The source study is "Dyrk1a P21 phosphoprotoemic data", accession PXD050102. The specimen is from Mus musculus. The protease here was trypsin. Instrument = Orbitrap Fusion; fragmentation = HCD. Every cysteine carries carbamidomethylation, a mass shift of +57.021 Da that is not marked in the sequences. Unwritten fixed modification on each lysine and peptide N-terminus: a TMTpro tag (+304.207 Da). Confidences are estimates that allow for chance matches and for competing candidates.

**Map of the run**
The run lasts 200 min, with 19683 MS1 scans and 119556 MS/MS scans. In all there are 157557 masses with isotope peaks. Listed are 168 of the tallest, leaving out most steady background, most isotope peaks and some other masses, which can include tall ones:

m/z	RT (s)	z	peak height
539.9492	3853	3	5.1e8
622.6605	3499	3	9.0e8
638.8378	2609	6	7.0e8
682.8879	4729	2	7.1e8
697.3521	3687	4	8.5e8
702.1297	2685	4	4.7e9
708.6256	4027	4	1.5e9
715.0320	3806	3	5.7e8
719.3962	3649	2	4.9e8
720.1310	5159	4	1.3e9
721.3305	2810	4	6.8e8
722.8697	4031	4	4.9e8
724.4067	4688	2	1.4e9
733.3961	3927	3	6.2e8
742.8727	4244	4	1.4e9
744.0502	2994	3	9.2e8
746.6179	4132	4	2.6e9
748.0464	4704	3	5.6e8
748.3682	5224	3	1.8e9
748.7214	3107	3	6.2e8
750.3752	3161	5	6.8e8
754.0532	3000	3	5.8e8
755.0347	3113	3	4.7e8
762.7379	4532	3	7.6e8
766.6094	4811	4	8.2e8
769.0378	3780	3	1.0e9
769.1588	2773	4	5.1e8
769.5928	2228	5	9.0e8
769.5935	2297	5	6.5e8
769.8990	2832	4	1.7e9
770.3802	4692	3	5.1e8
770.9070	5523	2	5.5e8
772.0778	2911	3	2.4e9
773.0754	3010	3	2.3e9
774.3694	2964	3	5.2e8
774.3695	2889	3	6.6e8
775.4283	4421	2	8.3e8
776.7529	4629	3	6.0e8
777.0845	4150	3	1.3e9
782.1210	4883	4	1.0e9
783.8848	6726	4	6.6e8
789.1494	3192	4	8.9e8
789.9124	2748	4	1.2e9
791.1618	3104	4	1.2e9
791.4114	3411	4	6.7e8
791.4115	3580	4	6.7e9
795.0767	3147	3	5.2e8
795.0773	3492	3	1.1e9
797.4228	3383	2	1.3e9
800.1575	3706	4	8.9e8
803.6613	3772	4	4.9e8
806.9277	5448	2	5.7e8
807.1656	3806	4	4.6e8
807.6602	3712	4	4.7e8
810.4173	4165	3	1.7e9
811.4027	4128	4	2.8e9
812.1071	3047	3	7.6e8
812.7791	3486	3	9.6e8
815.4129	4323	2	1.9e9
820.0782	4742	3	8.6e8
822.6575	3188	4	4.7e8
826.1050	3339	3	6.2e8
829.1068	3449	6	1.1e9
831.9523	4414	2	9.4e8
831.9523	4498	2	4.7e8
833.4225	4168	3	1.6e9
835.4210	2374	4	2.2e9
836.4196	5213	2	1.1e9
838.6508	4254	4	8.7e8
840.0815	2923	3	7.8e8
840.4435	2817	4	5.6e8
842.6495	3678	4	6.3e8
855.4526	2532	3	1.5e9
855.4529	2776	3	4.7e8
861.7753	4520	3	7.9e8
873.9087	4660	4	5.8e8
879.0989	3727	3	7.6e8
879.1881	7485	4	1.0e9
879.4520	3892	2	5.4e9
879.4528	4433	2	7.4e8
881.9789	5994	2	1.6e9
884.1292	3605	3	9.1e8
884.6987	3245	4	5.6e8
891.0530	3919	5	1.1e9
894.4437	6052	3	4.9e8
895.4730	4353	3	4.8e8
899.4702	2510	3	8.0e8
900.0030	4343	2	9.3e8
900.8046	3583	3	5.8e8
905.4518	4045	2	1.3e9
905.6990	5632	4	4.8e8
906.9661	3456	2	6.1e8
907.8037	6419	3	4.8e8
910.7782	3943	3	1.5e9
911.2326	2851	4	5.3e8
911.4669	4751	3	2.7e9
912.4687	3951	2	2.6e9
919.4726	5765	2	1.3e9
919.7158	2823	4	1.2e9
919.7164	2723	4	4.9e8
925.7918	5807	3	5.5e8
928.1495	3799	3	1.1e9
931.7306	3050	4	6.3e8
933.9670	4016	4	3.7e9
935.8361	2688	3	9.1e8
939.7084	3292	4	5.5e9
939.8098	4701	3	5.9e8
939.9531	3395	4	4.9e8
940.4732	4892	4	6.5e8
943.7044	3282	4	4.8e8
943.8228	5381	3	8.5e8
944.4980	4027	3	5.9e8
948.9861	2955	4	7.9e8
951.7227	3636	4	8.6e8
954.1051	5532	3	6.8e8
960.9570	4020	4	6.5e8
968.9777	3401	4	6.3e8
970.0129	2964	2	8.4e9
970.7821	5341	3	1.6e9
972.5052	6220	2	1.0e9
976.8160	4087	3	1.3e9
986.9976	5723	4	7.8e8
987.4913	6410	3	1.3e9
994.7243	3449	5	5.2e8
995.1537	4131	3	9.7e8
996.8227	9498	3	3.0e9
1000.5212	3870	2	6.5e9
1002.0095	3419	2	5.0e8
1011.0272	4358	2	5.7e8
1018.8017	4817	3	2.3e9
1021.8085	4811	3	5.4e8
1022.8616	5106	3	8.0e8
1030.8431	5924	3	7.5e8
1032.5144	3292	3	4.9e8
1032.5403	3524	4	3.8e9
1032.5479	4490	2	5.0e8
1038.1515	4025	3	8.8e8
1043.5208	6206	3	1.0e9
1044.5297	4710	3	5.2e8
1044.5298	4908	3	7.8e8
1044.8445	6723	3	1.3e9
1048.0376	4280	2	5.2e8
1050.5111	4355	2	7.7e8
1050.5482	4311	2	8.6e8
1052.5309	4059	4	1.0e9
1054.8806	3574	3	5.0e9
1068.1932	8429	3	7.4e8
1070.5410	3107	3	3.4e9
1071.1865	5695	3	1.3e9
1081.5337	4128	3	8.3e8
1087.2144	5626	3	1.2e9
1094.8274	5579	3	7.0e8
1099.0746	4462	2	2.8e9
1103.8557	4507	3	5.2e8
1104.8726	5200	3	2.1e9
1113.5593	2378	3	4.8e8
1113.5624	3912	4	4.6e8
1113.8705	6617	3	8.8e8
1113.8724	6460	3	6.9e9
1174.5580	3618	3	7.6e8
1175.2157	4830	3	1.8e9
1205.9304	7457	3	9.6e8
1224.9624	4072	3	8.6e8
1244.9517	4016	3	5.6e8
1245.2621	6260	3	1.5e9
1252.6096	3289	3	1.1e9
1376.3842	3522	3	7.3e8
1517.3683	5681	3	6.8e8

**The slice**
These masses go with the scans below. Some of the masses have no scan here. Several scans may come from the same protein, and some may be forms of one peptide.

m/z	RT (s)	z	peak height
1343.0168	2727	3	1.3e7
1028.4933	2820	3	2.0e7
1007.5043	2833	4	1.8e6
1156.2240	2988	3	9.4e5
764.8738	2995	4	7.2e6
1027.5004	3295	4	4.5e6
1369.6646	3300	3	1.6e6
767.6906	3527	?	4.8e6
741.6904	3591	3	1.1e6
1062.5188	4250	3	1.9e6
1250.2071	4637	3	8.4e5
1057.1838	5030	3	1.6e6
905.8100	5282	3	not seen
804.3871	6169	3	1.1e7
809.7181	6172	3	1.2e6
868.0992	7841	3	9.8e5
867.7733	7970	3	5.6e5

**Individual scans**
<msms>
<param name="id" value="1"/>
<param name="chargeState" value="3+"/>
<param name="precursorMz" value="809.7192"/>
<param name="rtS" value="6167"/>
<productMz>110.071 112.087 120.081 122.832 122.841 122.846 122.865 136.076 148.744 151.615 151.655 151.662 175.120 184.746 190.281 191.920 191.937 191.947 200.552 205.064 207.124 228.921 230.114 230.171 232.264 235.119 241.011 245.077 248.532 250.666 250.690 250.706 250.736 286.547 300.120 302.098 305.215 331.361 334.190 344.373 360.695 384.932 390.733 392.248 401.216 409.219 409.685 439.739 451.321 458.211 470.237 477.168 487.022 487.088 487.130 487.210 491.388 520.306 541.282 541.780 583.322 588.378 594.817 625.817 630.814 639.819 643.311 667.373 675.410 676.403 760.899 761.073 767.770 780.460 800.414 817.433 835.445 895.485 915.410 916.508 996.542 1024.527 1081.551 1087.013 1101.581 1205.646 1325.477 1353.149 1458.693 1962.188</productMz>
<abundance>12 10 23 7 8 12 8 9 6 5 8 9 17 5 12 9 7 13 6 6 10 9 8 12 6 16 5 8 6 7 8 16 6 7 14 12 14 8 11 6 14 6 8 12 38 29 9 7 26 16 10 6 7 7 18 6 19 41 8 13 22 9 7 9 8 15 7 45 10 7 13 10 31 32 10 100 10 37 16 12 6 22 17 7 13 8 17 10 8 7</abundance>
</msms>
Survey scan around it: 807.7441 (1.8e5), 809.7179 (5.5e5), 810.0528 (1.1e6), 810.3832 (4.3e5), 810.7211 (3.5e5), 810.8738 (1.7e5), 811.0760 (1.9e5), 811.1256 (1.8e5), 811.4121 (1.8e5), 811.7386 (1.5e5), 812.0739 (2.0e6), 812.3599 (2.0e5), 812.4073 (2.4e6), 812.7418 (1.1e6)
Fragment assignments: 175.120 y1, 401.216 y3, 409.685 y6^2, 915.410 y7, 458.211 y7^2, 392.248 b1, 520.306 b2, 667.373 b3, 780.460 b4, 895.485 b5, 1024.527 b6, 1081.551 b7, 470.237 y4-98, 583.322 y5-98, 360.695 y6-98^2, 817.433 y7-98, 409.219 y7-98^2, 916.508 y8-98, 1101.581 y11-98, 996.542 a6, 205.064 int GM(ox), 207.124 int PH-28, 235.119 int PH, 245.077 int DE, 302.098 int DEG, 334.190 int VPH, 110.071 Imm-H, 112.087 Imm-R-17, 120.081 Imm-F, 305.215 intact tag
Suggested sequence: SQFLDEGM(ox)GGAVPHLS(ph)PER (0.99)

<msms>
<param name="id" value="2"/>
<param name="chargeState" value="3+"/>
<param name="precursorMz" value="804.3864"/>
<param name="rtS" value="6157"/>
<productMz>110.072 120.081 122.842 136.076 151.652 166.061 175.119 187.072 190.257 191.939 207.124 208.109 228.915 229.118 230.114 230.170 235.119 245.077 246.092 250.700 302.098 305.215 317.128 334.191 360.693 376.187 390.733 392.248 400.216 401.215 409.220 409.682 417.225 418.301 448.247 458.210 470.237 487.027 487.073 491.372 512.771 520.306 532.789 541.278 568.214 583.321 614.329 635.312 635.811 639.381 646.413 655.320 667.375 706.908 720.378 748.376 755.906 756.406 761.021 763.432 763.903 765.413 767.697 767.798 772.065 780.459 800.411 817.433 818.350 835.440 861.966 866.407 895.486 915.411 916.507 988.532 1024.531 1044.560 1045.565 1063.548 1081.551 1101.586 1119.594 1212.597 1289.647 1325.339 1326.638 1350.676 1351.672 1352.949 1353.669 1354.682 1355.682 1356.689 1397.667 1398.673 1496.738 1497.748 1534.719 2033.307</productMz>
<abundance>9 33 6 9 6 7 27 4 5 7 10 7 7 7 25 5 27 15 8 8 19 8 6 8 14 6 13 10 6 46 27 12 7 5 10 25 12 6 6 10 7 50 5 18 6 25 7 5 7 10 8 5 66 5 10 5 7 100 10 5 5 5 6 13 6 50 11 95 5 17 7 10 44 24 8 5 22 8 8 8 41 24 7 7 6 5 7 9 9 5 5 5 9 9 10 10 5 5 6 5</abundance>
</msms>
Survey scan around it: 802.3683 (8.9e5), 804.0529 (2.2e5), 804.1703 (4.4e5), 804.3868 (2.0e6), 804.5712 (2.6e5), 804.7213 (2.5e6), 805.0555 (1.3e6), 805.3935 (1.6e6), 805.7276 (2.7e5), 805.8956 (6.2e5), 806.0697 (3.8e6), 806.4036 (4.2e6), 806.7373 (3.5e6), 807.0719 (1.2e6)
Against scan 1, this peptide measures about 16.00 Da lighter. Recurring here: that scan's b5, b6, b7, y1, y3, y6^2, y7 and y7^2.
Fragment assignments: 175.119 y1, 401.215 y3, 568.214 y4, 818.350 y6, 409.682 y6^2, 915.411 y7, 458.210 y7^2, 392.248 b1, 520.306 b2, 667.375 b3, 780.459 b4, 895.486 b5, 1024.531 b6, 1081.551 b7, 1212.597 b8, 1326.638 b10, 1397.667 b11, 1496.738 b12, 470.237 y4-98, 583.321 y5-98, 720.378 y6-98, 360.693 y6-98^2, 817.433 y7-98, 409.220 y7-98^2, 916.507 y8-98, 1044.560 y10-98, 1101.586 y11-98, 1289.647 y13-98, 763.432 b4-17, 1063.548 b7-18, 639.381 a3, 187.072 int EG, 207.124 int PH-28, 229.118 int LD, 235.119 int PH, 245.077 int DE, 246.092 int GMG, 302.098 int DEG, 317.128 int MGGA, 376.187 int FLD, 110.072 Imm-H, 120.081 Imm-F, 305.215 intact tag, 1045.565 y10-98 iso1, 1398.673 b11 iso1, 1497.748 b12 iso1
Suggested sequence: SQFLDEGMGGAVPHLS(ph)PER (0.99)

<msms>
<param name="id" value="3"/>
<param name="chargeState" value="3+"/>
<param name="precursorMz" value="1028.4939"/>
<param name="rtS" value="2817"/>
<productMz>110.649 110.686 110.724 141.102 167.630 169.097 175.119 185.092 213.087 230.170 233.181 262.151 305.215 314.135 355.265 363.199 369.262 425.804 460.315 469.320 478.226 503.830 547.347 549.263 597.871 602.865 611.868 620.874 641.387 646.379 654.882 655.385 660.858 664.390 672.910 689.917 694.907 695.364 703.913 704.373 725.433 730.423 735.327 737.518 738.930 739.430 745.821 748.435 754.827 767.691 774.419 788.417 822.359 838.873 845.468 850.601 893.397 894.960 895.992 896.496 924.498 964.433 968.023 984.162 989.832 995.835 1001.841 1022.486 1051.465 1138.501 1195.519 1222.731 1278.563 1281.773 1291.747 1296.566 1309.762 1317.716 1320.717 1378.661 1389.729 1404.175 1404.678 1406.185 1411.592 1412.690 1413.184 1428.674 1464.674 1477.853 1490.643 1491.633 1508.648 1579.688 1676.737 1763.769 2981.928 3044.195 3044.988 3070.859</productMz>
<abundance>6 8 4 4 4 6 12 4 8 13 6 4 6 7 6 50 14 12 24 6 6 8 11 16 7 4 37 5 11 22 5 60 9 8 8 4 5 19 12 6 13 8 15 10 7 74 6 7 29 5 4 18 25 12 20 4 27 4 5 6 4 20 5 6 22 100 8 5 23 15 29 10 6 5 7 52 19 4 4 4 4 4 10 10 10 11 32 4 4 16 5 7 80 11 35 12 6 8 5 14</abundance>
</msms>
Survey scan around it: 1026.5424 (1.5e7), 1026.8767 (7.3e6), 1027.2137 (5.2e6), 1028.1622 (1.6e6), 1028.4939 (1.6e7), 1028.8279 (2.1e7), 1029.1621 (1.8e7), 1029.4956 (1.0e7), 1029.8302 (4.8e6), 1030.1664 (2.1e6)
Fragment assignments: 175.119 y1, 262.151 y2, 363.199 y3, 478.226 y4, 549.263 y5, 735.327 y7, 822.359 y8, 893.397 y9, 964.433 y10, 1051.465 y11, 1138.501 y12, 1195.519 y13, 1296.566 y14, 1411.592 y15, 1508.648 y16, 754.827 y16^2, 1579.688 y17, 1676.737 y18, 838.873 y18^2, 1763.769 y19, 737.518 b1, 369.262 b1^2, 850.601 b2, 425.804 b2^2, 1320.717 b6, 660.858 b6^2, 704.373 b7^2, 788.417 b9^2, 1278.563 y14-18, 1490.643 y16-18, 1491.633 y16-17, 745.821 y16-18^2, 460.315 b3-98^2, 503.830 b4-98^2, 547.347 b5-98^2, 1222.731 b6-98, 611.868 b6-98^2, 1309.762 b7-98, 1389.729 b7-18, 655.385 b7-98^2, 695.364 b7-18^2, 703.913 b8-98^2, 1477.853 b9-98, 739.430 b9-98^2, 845.468 b11-98^2, 895.992 b12-98^2, 924.498 b13-98^2, 968.023 b14-98^2, 1406.185 b24-98^2, 995.835 p-98^3, 1022.486 p-18^3, 141.102 int PA-28, 169.097 int PA, 185.092 int SP, 213.087 int PD, 314.135 int ESP, 305.215 intact tag, 896.496 b12-98^2 iso1
Suggested sequence: KLS(ph)SSESPAPDTGSSAASGEADTSR (0.65); alternatively KLSS(ph)SESPAPDTGSSAASGEADTSR (0.35)
Same sequence; the site is what is uncertain.

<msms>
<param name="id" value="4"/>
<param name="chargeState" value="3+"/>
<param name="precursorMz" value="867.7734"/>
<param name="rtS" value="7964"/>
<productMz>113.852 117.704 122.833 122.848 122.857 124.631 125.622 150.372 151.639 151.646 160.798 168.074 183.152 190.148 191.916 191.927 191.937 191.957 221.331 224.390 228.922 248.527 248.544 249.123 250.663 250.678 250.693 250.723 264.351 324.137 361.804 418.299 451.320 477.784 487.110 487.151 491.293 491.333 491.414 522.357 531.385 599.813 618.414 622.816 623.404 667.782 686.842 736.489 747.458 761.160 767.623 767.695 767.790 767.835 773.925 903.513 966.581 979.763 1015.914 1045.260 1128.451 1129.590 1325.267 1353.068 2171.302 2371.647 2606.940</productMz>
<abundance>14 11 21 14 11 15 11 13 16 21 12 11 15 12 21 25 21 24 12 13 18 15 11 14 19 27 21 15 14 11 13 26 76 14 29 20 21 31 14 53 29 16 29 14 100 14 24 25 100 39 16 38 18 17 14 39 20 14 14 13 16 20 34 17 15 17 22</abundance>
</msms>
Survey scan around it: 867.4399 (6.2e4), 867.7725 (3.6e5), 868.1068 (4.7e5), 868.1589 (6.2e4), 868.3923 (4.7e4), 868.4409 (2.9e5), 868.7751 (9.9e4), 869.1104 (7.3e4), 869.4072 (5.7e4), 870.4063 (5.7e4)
Fragment assignments: 451.320 y1, 522.357 y2, 623.404 y3, 736.489 y4, 966.581 y6, 418.299 b1, 531.385 b2, 618.414 b3, 747.458 b4, 903.513 b6-98
Suggested sequence: LISESS(ph)PM(ox)NEFETLTAK (0.80); alternatively LISES(ph)SPM(ox)NEFETLTAK (0.20)
Same sequence; the site is what is uncertain.

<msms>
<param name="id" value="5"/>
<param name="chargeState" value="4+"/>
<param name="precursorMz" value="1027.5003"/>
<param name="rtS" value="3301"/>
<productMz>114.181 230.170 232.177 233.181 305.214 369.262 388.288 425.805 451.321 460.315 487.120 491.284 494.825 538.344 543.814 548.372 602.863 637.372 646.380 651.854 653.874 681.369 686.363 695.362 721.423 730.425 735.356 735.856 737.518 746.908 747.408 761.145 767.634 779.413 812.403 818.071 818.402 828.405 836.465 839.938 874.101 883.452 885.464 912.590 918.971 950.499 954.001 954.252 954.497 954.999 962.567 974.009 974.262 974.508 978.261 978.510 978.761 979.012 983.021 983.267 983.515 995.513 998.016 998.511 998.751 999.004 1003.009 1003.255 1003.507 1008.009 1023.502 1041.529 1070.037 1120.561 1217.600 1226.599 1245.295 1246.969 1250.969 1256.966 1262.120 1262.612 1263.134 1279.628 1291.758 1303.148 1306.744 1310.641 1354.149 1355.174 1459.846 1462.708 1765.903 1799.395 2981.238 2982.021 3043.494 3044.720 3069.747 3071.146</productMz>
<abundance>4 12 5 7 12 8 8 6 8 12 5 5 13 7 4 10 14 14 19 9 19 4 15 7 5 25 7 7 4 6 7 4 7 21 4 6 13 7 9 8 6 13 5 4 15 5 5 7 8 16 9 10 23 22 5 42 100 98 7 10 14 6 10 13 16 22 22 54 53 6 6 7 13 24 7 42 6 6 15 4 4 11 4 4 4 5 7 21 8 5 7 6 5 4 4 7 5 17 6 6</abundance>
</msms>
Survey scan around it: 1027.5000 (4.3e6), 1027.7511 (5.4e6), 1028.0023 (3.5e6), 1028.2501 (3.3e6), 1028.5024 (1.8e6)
Fragment assignments: 451.321 y1, 962.567 y6, 1306.744 y9, 653.874 y9^2, 746.908 y11^2, 839.938 y13^2, 1765.903 y14, 883.452 y14^2, 918.971 y15^2, 954.497 y16^2, 998.016 y17^2, 1041.529 y18^2, 1070.037 y19^2, 1120.561 y20^2, 1226.599 y22^2, 818.071 y22^3, 1262.120 y23^2, 1310.641 y24^2, 874.101 y24^3, 1354.149 y25^2, 737.518 b1, 369.262 b1^2, 425.805 b2^2, 828.405 b9^2, 1217.600 y22-18^2, 460.315 b3-98^2, 543.814 b4-98^2, 651.854 b6-98^2, 695.362 b7-98^2, 735.356 b7-18^2, 779.413 b9-98^2, 885.464 b11-98^2, 1008.009 b14-98^2, 1003.009 p-98^4, 305.214 intact tag, 735.856 b7-18^2 iso1, 747.408 y11^2 iso1, 818.402 y22^3 iso1, 954.999 y16^2 iso1, 998.511 y17^2 iso1, 1003.255 p-98^4 iso1, 1003.507 p-98^4 iso2, 1262.612 y23^2 iso1
Suggested sequence: KLS(ph)S(ph)SESPAPDTGSSAASGEADTSRPGTQQK (0.90); alternatively KLS(ph)SS(ph)ESPAPDTGSSAASGEADTSRPGTQQK (0.05)
Same sequence; the site is what is uncertain.

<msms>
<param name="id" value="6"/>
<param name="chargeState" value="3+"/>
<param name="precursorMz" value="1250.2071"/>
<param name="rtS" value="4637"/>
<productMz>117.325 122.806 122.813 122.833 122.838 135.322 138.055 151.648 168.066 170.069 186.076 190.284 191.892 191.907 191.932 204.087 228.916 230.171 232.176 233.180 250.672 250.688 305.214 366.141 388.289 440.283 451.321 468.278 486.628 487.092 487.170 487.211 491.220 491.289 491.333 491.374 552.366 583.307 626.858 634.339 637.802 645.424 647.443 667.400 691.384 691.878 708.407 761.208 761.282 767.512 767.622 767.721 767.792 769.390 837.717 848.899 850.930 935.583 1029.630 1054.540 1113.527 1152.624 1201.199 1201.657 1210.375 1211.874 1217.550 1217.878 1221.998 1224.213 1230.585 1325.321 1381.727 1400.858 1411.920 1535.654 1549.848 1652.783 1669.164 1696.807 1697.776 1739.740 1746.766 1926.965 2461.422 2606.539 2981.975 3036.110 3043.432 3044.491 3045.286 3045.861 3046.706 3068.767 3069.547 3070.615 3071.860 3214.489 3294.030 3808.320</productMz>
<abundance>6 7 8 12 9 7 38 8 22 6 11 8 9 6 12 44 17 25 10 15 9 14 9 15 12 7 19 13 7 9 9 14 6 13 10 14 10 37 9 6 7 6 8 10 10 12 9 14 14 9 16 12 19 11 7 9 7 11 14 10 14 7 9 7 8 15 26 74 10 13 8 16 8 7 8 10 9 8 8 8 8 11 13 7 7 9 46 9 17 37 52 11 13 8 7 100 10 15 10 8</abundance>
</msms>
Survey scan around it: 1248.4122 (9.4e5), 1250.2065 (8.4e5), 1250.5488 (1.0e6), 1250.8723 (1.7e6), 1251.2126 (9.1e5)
Fragment assignments: 451.321 y1, 708.407 y3, 1696.807 y11, 848.899 y11^2, 468.278 b1, 583.307 b2, 769.390 b3, 1113.527 b7, 691.384 y3-17, 440.283 a1, 1217.550 p-98^3, 305.214 intact tag, 1217.878 p-98^3 iso1
Suggested sequence: YDWSGAEES(ph)DDENAVCAAQNCQRPCK (0.70); alternatively YDWS(ph)GAEESDDENAVCAAQNCQRPCK (0.15)
Same sequence; the site is what is uncertain.

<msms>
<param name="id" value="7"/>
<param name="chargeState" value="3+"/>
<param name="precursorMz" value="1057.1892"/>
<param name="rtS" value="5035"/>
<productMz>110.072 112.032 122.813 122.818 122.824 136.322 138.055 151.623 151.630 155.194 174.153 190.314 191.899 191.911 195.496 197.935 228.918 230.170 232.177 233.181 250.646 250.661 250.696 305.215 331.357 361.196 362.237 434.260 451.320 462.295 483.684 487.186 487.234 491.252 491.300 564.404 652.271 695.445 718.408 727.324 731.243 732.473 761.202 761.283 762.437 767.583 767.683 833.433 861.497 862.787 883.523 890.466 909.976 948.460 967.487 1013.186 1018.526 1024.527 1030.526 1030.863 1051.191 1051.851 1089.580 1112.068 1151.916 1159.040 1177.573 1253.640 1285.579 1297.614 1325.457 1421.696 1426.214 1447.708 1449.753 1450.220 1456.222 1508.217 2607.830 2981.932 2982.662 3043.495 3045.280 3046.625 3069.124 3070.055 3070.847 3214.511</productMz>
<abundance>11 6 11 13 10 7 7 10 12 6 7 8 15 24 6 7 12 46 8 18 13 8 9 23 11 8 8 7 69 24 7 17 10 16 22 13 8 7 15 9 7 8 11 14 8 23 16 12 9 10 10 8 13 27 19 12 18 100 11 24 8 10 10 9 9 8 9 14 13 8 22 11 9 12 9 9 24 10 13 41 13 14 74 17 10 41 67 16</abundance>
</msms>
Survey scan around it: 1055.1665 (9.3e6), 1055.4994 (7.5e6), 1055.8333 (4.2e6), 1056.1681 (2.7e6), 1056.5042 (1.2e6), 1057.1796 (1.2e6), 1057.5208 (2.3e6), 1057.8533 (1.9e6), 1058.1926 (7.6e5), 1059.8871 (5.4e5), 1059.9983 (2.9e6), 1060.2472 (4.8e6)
Fragment assignments: 451.320 y1, 564.404 y2, 695.445 y3, 883.523 y5, 362.237 b1, 718.408 b4, 833.433 b5, 948.460 b6, 1285.579 b9, 909.976 b11^2, 967.487 b12^2, 1253.640 y9-98, 1024.527 p-98^3, 1051.191 p-18^3, 305.215 intact tag
Suggested sequence: GNLEDDSYSTKDS(ph)GETSMLK (0.85); alternatively GNLEDDSYSTKDSGETS(ph)MLK (0.10)
Same sequence; the site is what is uncertain.

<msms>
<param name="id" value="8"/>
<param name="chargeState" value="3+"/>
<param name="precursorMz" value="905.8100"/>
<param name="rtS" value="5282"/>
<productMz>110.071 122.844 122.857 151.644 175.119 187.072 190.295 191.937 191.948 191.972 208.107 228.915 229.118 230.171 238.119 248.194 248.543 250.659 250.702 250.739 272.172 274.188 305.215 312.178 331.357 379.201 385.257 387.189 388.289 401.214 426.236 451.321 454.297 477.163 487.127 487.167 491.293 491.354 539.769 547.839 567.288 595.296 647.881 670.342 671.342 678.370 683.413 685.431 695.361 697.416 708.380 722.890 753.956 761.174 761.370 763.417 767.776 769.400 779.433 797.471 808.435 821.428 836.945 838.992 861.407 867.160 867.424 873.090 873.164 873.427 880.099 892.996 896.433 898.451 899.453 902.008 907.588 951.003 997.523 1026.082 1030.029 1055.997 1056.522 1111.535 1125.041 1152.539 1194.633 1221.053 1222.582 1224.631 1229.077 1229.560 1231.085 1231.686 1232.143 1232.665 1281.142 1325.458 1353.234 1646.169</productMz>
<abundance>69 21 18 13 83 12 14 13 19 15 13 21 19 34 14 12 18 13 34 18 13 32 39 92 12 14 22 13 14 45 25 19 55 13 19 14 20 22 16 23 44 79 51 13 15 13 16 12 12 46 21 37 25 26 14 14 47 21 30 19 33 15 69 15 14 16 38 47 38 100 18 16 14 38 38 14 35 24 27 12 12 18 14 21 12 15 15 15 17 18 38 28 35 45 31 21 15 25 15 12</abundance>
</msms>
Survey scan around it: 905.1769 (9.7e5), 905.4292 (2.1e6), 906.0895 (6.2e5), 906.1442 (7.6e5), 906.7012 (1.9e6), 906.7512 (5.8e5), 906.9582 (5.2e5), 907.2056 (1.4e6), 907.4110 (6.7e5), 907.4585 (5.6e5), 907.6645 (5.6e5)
Fragment assignments: 175.119 y1, 401.214 y3, 547.839 b4^2, 647.881 b6^2, 697.416 b7^2, 753.956 b8^2, 797.471 b9^2, 1026.082 b13^2, 567.288 y5-98, 808.435 y7-98, 1111.535 y10-98, 1224.631 y11-98, 838.992 b10-18^2, 305.215 intact tag
Suggested sequence: EKVEAEVLSTDIQPS(ph)PER (0.99)

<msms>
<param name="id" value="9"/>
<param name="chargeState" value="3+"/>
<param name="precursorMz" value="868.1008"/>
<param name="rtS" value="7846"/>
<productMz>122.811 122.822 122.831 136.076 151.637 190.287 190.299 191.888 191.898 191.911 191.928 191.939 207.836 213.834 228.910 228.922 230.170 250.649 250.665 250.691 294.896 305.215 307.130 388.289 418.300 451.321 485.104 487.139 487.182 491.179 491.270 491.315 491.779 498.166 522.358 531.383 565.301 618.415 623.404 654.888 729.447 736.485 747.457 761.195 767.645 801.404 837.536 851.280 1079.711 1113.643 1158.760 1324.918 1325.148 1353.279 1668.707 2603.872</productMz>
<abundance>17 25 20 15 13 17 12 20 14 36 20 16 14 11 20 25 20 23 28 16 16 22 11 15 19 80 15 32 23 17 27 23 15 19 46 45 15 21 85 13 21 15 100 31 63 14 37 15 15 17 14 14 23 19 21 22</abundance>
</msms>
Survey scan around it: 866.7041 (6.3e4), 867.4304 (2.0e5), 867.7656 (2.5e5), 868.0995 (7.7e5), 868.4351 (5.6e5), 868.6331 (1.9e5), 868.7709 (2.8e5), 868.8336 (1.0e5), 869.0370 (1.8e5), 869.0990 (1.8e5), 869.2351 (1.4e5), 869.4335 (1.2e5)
Fragment assignments: 451.321 y1, 522.358 y2, 623.404 y3, 736.485 y4, 837.536 y5, 1113.643 y7, 418.300 b1, 531.383 b2, 618.415 b3, 747.457 b4, 729.447 b4-18, 305.215 intact tag
Suggested sequence: LISESS(ph)PM(ox)NEFETLTAK as its M+1 isotope (0.50); alternatively LISES(ph)SPM(ox)N(deam)EFETLTAK (0.40); alternatively LISES(ph)SPM(ox)NEFETLTAK as its M+1 isotope (0.10)

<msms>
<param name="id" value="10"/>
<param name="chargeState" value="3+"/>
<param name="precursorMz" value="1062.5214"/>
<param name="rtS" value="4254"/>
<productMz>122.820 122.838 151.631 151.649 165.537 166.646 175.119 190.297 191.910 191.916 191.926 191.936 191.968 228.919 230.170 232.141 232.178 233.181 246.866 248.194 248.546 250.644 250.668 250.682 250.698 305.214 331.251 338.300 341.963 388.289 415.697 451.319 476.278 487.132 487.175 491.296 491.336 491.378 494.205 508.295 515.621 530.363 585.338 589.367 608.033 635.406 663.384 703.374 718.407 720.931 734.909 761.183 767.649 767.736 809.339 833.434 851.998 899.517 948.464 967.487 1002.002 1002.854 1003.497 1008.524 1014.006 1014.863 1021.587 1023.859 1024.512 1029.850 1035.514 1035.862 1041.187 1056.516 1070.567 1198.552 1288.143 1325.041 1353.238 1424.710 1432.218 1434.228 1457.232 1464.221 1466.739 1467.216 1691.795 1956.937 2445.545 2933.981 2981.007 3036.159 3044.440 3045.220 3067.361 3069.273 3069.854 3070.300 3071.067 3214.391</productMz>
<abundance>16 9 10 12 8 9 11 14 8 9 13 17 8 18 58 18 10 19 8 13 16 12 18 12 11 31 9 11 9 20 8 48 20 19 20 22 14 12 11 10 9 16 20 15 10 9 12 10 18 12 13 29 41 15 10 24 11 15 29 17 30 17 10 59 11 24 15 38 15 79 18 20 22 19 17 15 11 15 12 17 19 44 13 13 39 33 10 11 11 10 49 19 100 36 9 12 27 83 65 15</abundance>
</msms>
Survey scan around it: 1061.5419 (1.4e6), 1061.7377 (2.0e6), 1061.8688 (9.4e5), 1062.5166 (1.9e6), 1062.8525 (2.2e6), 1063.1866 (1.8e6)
Against scan 7, this peptide measures about 16.00 Da heavier. Recurring here: that scan's b4, b5, b6, b12^2 and y1. Shifted by that mass: scan 7's y5 to 899.517.
Fragment assignments: 451.319 y1, 899.517 y5, 476.278 b2, 589.367 b3, 718.407 b4, 833.434 b5, 948.464 b6, 1198.552 b8, 967.487 b12^2, 1021.587 y7-64, 1070.567 y14-98^2, 1002.002 b13-98^2, 1029.850 p-98^3, 1041.187 p-64^3, 1056.516 p-18^3, 305.214 intact tag
Suggested sequence: GNLEDDSYSTKDS(ph)GETSM(ox)LK (0.90)

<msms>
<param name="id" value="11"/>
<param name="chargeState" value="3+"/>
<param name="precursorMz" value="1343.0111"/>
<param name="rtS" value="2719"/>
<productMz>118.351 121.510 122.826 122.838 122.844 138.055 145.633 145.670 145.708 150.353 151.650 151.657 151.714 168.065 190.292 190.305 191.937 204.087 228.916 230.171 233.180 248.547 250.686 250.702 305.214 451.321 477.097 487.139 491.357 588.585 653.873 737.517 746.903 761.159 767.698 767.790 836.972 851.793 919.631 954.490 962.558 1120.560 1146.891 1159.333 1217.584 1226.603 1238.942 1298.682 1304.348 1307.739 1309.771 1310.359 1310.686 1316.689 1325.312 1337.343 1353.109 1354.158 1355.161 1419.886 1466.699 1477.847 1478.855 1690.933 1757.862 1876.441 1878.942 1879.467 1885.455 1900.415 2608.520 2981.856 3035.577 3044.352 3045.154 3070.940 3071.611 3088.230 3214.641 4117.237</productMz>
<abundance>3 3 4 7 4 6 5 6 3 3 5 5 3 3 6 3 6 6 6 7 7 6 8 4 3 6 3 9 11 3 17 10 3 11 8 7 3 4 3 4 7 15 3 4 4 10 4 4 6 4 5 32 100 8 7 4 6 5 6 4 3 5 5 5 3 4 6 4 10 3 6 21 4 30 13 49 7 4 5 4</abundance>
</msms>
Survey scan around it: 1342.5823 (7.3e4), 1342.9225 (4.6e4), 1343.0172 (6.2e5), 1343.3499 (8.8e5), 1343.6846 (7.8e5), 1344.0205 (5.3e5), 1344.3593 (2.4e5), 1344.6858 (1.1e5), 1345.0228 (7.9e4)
Fragment assignments: 451.321 y1, 962.558 y6, 653.873 y9^2, 746.903 y11^2, 954.490 y16^2, 1120.560 y20^2, 1226.603 y22^2, 1354.158 y25^2, 737.517 b1, 1217.584 y22-18^2, 1309.771 b7-98, 1477.847 b9-98, 1310.359 p-98^3, 1337.343 p-17^3, 305.214 intact tag, 1310.686 p-98^3 iso1, 1478.855 b9-98 iso1
Suggested sequence: KLS(ph)SSESPAPDTGSSAASGEADTSRPGTQQK (0.35); alternatively KLSS(ph)SESPAPDTGSSAASGEADTSRPGTQQK (0.25); alternatively KLSSS(ph)ESPAPDTGSSAASGEADTSRPGTQQK (0.20); alternatively KLSSSES(ph)PAPDTGSSAASGEADTSRPGTQQK (0.10)
Same sequence; the site is what is uncertain.

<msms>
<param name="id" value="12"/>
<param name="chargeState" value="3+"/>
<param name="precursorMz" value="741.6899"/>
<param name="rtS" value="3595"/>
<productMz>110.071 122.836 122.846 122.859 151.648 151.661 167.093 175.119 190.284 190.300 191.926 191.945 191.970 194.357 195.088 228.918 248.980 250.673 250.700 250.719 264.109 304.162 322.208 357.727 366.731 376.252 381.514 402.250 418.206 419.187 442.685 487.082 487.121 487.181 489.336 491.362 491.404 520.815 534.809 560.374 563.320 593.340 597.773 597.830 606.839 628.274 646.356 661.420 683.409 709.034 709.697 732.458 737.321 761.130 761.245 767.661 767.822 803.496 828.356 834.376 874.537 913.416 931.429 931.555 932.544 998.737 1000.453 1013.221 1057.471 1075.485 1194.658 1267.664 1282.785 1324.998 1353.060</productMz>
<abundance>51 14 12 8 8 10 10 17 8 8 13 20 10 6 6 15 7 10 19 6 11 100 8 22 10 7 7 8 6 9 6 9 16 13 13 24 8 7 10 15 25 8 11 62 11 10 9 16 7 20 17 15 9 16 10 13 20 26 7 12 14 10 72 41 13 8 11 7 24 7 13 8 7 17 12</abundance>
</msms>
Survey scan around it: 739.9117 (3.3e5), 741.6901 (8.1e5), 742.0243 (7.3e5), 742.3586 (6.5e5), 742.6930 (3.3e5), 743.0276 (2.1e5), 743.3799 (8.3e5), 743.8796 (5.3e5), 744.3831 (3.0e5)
Fragment assignments: none made
Suggested sequence: not identified

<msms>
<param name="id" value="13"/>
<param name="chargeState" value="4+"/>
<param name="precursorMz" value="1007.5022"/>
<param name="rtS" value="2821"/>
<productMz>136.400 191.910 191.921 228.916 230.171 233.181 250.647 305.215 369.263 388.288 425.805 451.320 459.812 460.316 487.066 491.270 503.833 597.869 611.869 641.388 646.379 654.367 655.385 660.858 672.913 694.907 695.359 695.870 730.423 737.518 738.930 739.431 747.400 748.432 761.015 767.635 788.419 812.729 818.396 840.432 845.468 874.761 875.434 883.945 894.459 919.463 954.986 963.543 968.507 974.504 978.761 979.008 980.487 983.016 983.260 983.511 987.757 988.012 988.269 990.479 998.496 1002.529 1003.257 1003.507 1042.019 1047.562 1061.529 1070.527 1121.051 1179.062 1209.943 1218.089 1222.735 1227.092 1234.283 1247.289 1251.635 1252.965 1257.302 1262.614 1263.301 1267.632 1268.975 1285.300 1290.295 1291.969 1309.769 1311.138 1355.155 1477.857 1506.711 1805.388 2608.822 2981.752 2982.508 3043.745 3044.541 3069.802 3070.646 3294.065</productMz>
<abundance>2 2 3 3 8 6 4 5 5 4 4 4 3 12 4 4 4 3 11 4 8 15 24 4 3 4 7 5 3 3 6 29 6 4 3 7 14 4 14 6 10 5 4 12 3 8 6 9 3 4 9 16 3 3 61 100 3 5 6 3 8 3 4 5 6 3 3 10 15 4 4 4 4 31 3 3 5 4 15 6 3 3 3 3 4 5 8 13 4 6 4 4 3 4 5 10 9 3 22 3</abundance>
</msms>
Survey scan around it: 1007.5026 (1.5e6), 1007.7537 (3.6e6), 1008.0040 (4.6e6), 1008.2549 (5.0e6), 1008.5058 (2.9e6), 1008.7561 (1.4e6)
Relative to scan 5, the neutral mass is about 79.99 Da lighter. The peaks in common include scan 5's b1, b1^2, b2^2 and y1. Shifted by that mass, divided by the ion's charge: that scan's b9^2 to 788.419.
Fragment assignments: 451.320 y1, 737.518 b1, 369.263 b1^2, 425.805 b2^2, 660.858 b6^2, 788.419 b9^2, 894.459 b11^2, 1061.529 y19-17^2, 1218.089 y22-17^2, 460.316 b3-98^2, 503.833 b4-98^2, 1222.735 b6-98, 611.869 b6-98^2, 1309.769 b7-98, 655.385 b7-98^2, 1477.857 b9-98, 739.431 b9-98^2, 845.468 b11-98^2, 983.016 p-98^4, 1003.257 p-17^4, 305.215 intact tag, 1003.507 p-17^4 iso1
Suggested sequence: KLS(ph)SSESPAPDTGSSAASGEADTSRPGTQQK (0.85); alternatively KLSS(ph)SESPAPDTGSSAASGEADTSRPGTQQK (0.05)
Same sequence; the site is what is uncertain.

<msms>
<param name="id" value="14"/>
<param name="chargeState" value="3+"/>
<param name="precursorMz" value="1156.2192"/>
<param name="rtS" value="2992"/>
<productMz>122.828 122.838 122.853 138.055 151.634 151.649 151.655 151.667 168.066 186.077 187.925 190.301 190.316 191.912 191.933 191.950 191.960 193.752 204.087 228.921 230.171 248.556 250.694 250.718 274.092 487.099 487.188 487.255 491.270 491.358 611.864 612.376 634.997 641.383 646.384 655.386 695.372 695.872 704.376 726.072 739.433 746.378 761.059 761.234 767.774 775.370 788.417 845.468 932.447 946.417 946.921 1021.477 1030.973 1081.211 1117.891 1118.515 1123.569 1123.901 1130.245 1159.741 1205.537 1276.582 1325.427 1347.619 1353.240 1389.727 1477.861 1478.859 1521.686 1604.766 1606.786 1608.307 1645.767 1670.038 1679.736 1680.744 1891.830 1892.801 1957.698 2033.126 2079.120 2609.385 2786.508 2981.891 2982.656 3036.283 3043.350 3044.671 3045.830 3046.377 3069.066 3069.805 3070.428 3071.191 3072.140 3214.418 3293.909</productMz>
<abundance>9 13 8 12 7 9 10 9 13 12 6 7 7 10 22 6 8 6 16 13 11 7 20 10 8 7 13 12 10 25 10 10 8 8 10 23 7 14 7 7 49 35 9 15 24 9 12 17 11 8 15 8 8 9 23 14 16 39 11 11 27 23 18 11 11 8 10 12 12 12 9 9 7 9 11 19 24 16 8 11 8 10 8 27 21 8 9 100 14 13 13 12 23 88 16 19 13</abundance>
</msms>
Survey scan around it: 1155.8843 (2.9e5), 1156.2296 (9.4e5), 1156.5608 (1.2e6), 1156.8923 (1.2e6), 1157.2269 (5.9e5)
Fragment assignments: 746.378 y7, 932.447 y9, 1118.515 y11, 1205.537 y12, 1276.582 y13, 1347.619 y14, 1521.686 y16, 1679.736 y18, 1891.830 y20, 946.417 y20^2, 704.376 b7^2, 788.417 b9^2, 1021.477 y22-18^2, 611.864 b6-98^2, 1389.727 b7-18, 655.386 b7-98^2, 695.372 b7-18^2, 695.872 b7-17^2, 1477.861 b9-98, 739.433 b9-98^2, 845.468 b11-98^2, 1123.569 p-98^3, 946.921 y20^2 iso1, 1123.901 p-98^3 iso1, 1478.859 b9-98 iso1, 1680.744 y18 iso1
Suggested sequence: KLSS(ph)SESPAPDTGSSAASGEADTSRPGTQ (0.30); alternatively KLSSS(ph)ESPAPDTGSSAASGEADTSRPGTQ (0.25); alternatively KLS(ph)SSESPAPDTGSSAASGEADTSRPGTQ (0.25); alternatively KLSSSES(ph)PAPDTGSSAASGEADTSRPGTQ (0.10)
Same sequence; the site is what is uncertain.

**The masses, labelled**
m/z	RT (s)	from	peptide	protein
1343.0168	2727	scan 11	KLS(ph)SSESPAPDTGSSAASGEADTSRPGTQQK (site uncertain)	Kif21a
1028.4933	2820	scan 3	KLS(ph)SSESPAPDTGSSAASGEADTSR (site uncertain)	Kif21a
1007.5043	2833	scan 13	KLS(ph)SSESPAPDTGSSAASGEADTSRPGTQQK (site uncertain)	Kif21a
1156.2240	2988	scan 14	KLSS(ph)SESPAPDTGSSAASGEADTSRPGTQ (site uncertain)	Kif21a
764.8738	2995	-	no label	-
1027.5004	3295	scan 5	KLS(ph)S(ph)SESPAPDTGSSAASGEADTSRPGTQQK (site uncertain)	Kif21a
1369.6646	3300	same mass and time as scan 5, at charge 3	KLS(ph)S(ph)SESPAPDTGSSAASGEADTSRPGTQQK (site uncertain)	Kif21a
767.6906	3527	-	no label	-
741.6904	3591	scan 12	no label	-
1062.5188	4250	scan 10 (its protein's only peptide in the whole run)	GNLEDDSYSTKDS(ph)GETSM(ox)LK	Steap1 (rests on one peptide)
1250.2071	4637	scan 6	YDWSGAEES(ph)DDENAVCAAQNCQRPCK (site uncertain)	Kdm5a
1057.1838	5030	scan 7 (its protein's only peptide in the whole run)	GNLEDDSYSTKDS(ph)GETSMLK (site uncertain)	Steap1 (rests on one peptide)
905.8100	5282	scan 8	EKVEAEVLSTDIQPS(ph)PER	Kdm5a
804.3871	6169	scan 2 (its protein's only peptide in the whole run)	SQFLDEGMGGAVPHLS(ph)PER	Steap2 (rests on one peptide)
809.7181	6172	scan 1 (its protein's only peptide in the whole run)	SQFLDEGM(ox)GGAVPHLS(ph)PER	Steap2 (rests on one peptide)
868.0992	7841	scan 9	LISESS(ph)PM(ox)NEFETLTAK as its M+1 isotope (modification uncertain)	Kif21a
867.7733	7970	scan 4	LISESS(ph)PM(ox)NEFETLTAK (site uncertain)	Kif21a

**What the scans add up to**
- Scans 3, 4, 5, 9, 11, 13 and 14: 4 peptides of Kinesin-like protein KIF21A (Kif21a, Q9QXL2). These scans cover residues 253-269 and 853-883 of its 1672 residues.
- Scans 6 and 8: 2 peptides of Lysine-specific demethylase 5A (Kdm5a, Q3UXZ9). These scans cover residues 190-207 and 1595-1620 of its 1690 residues.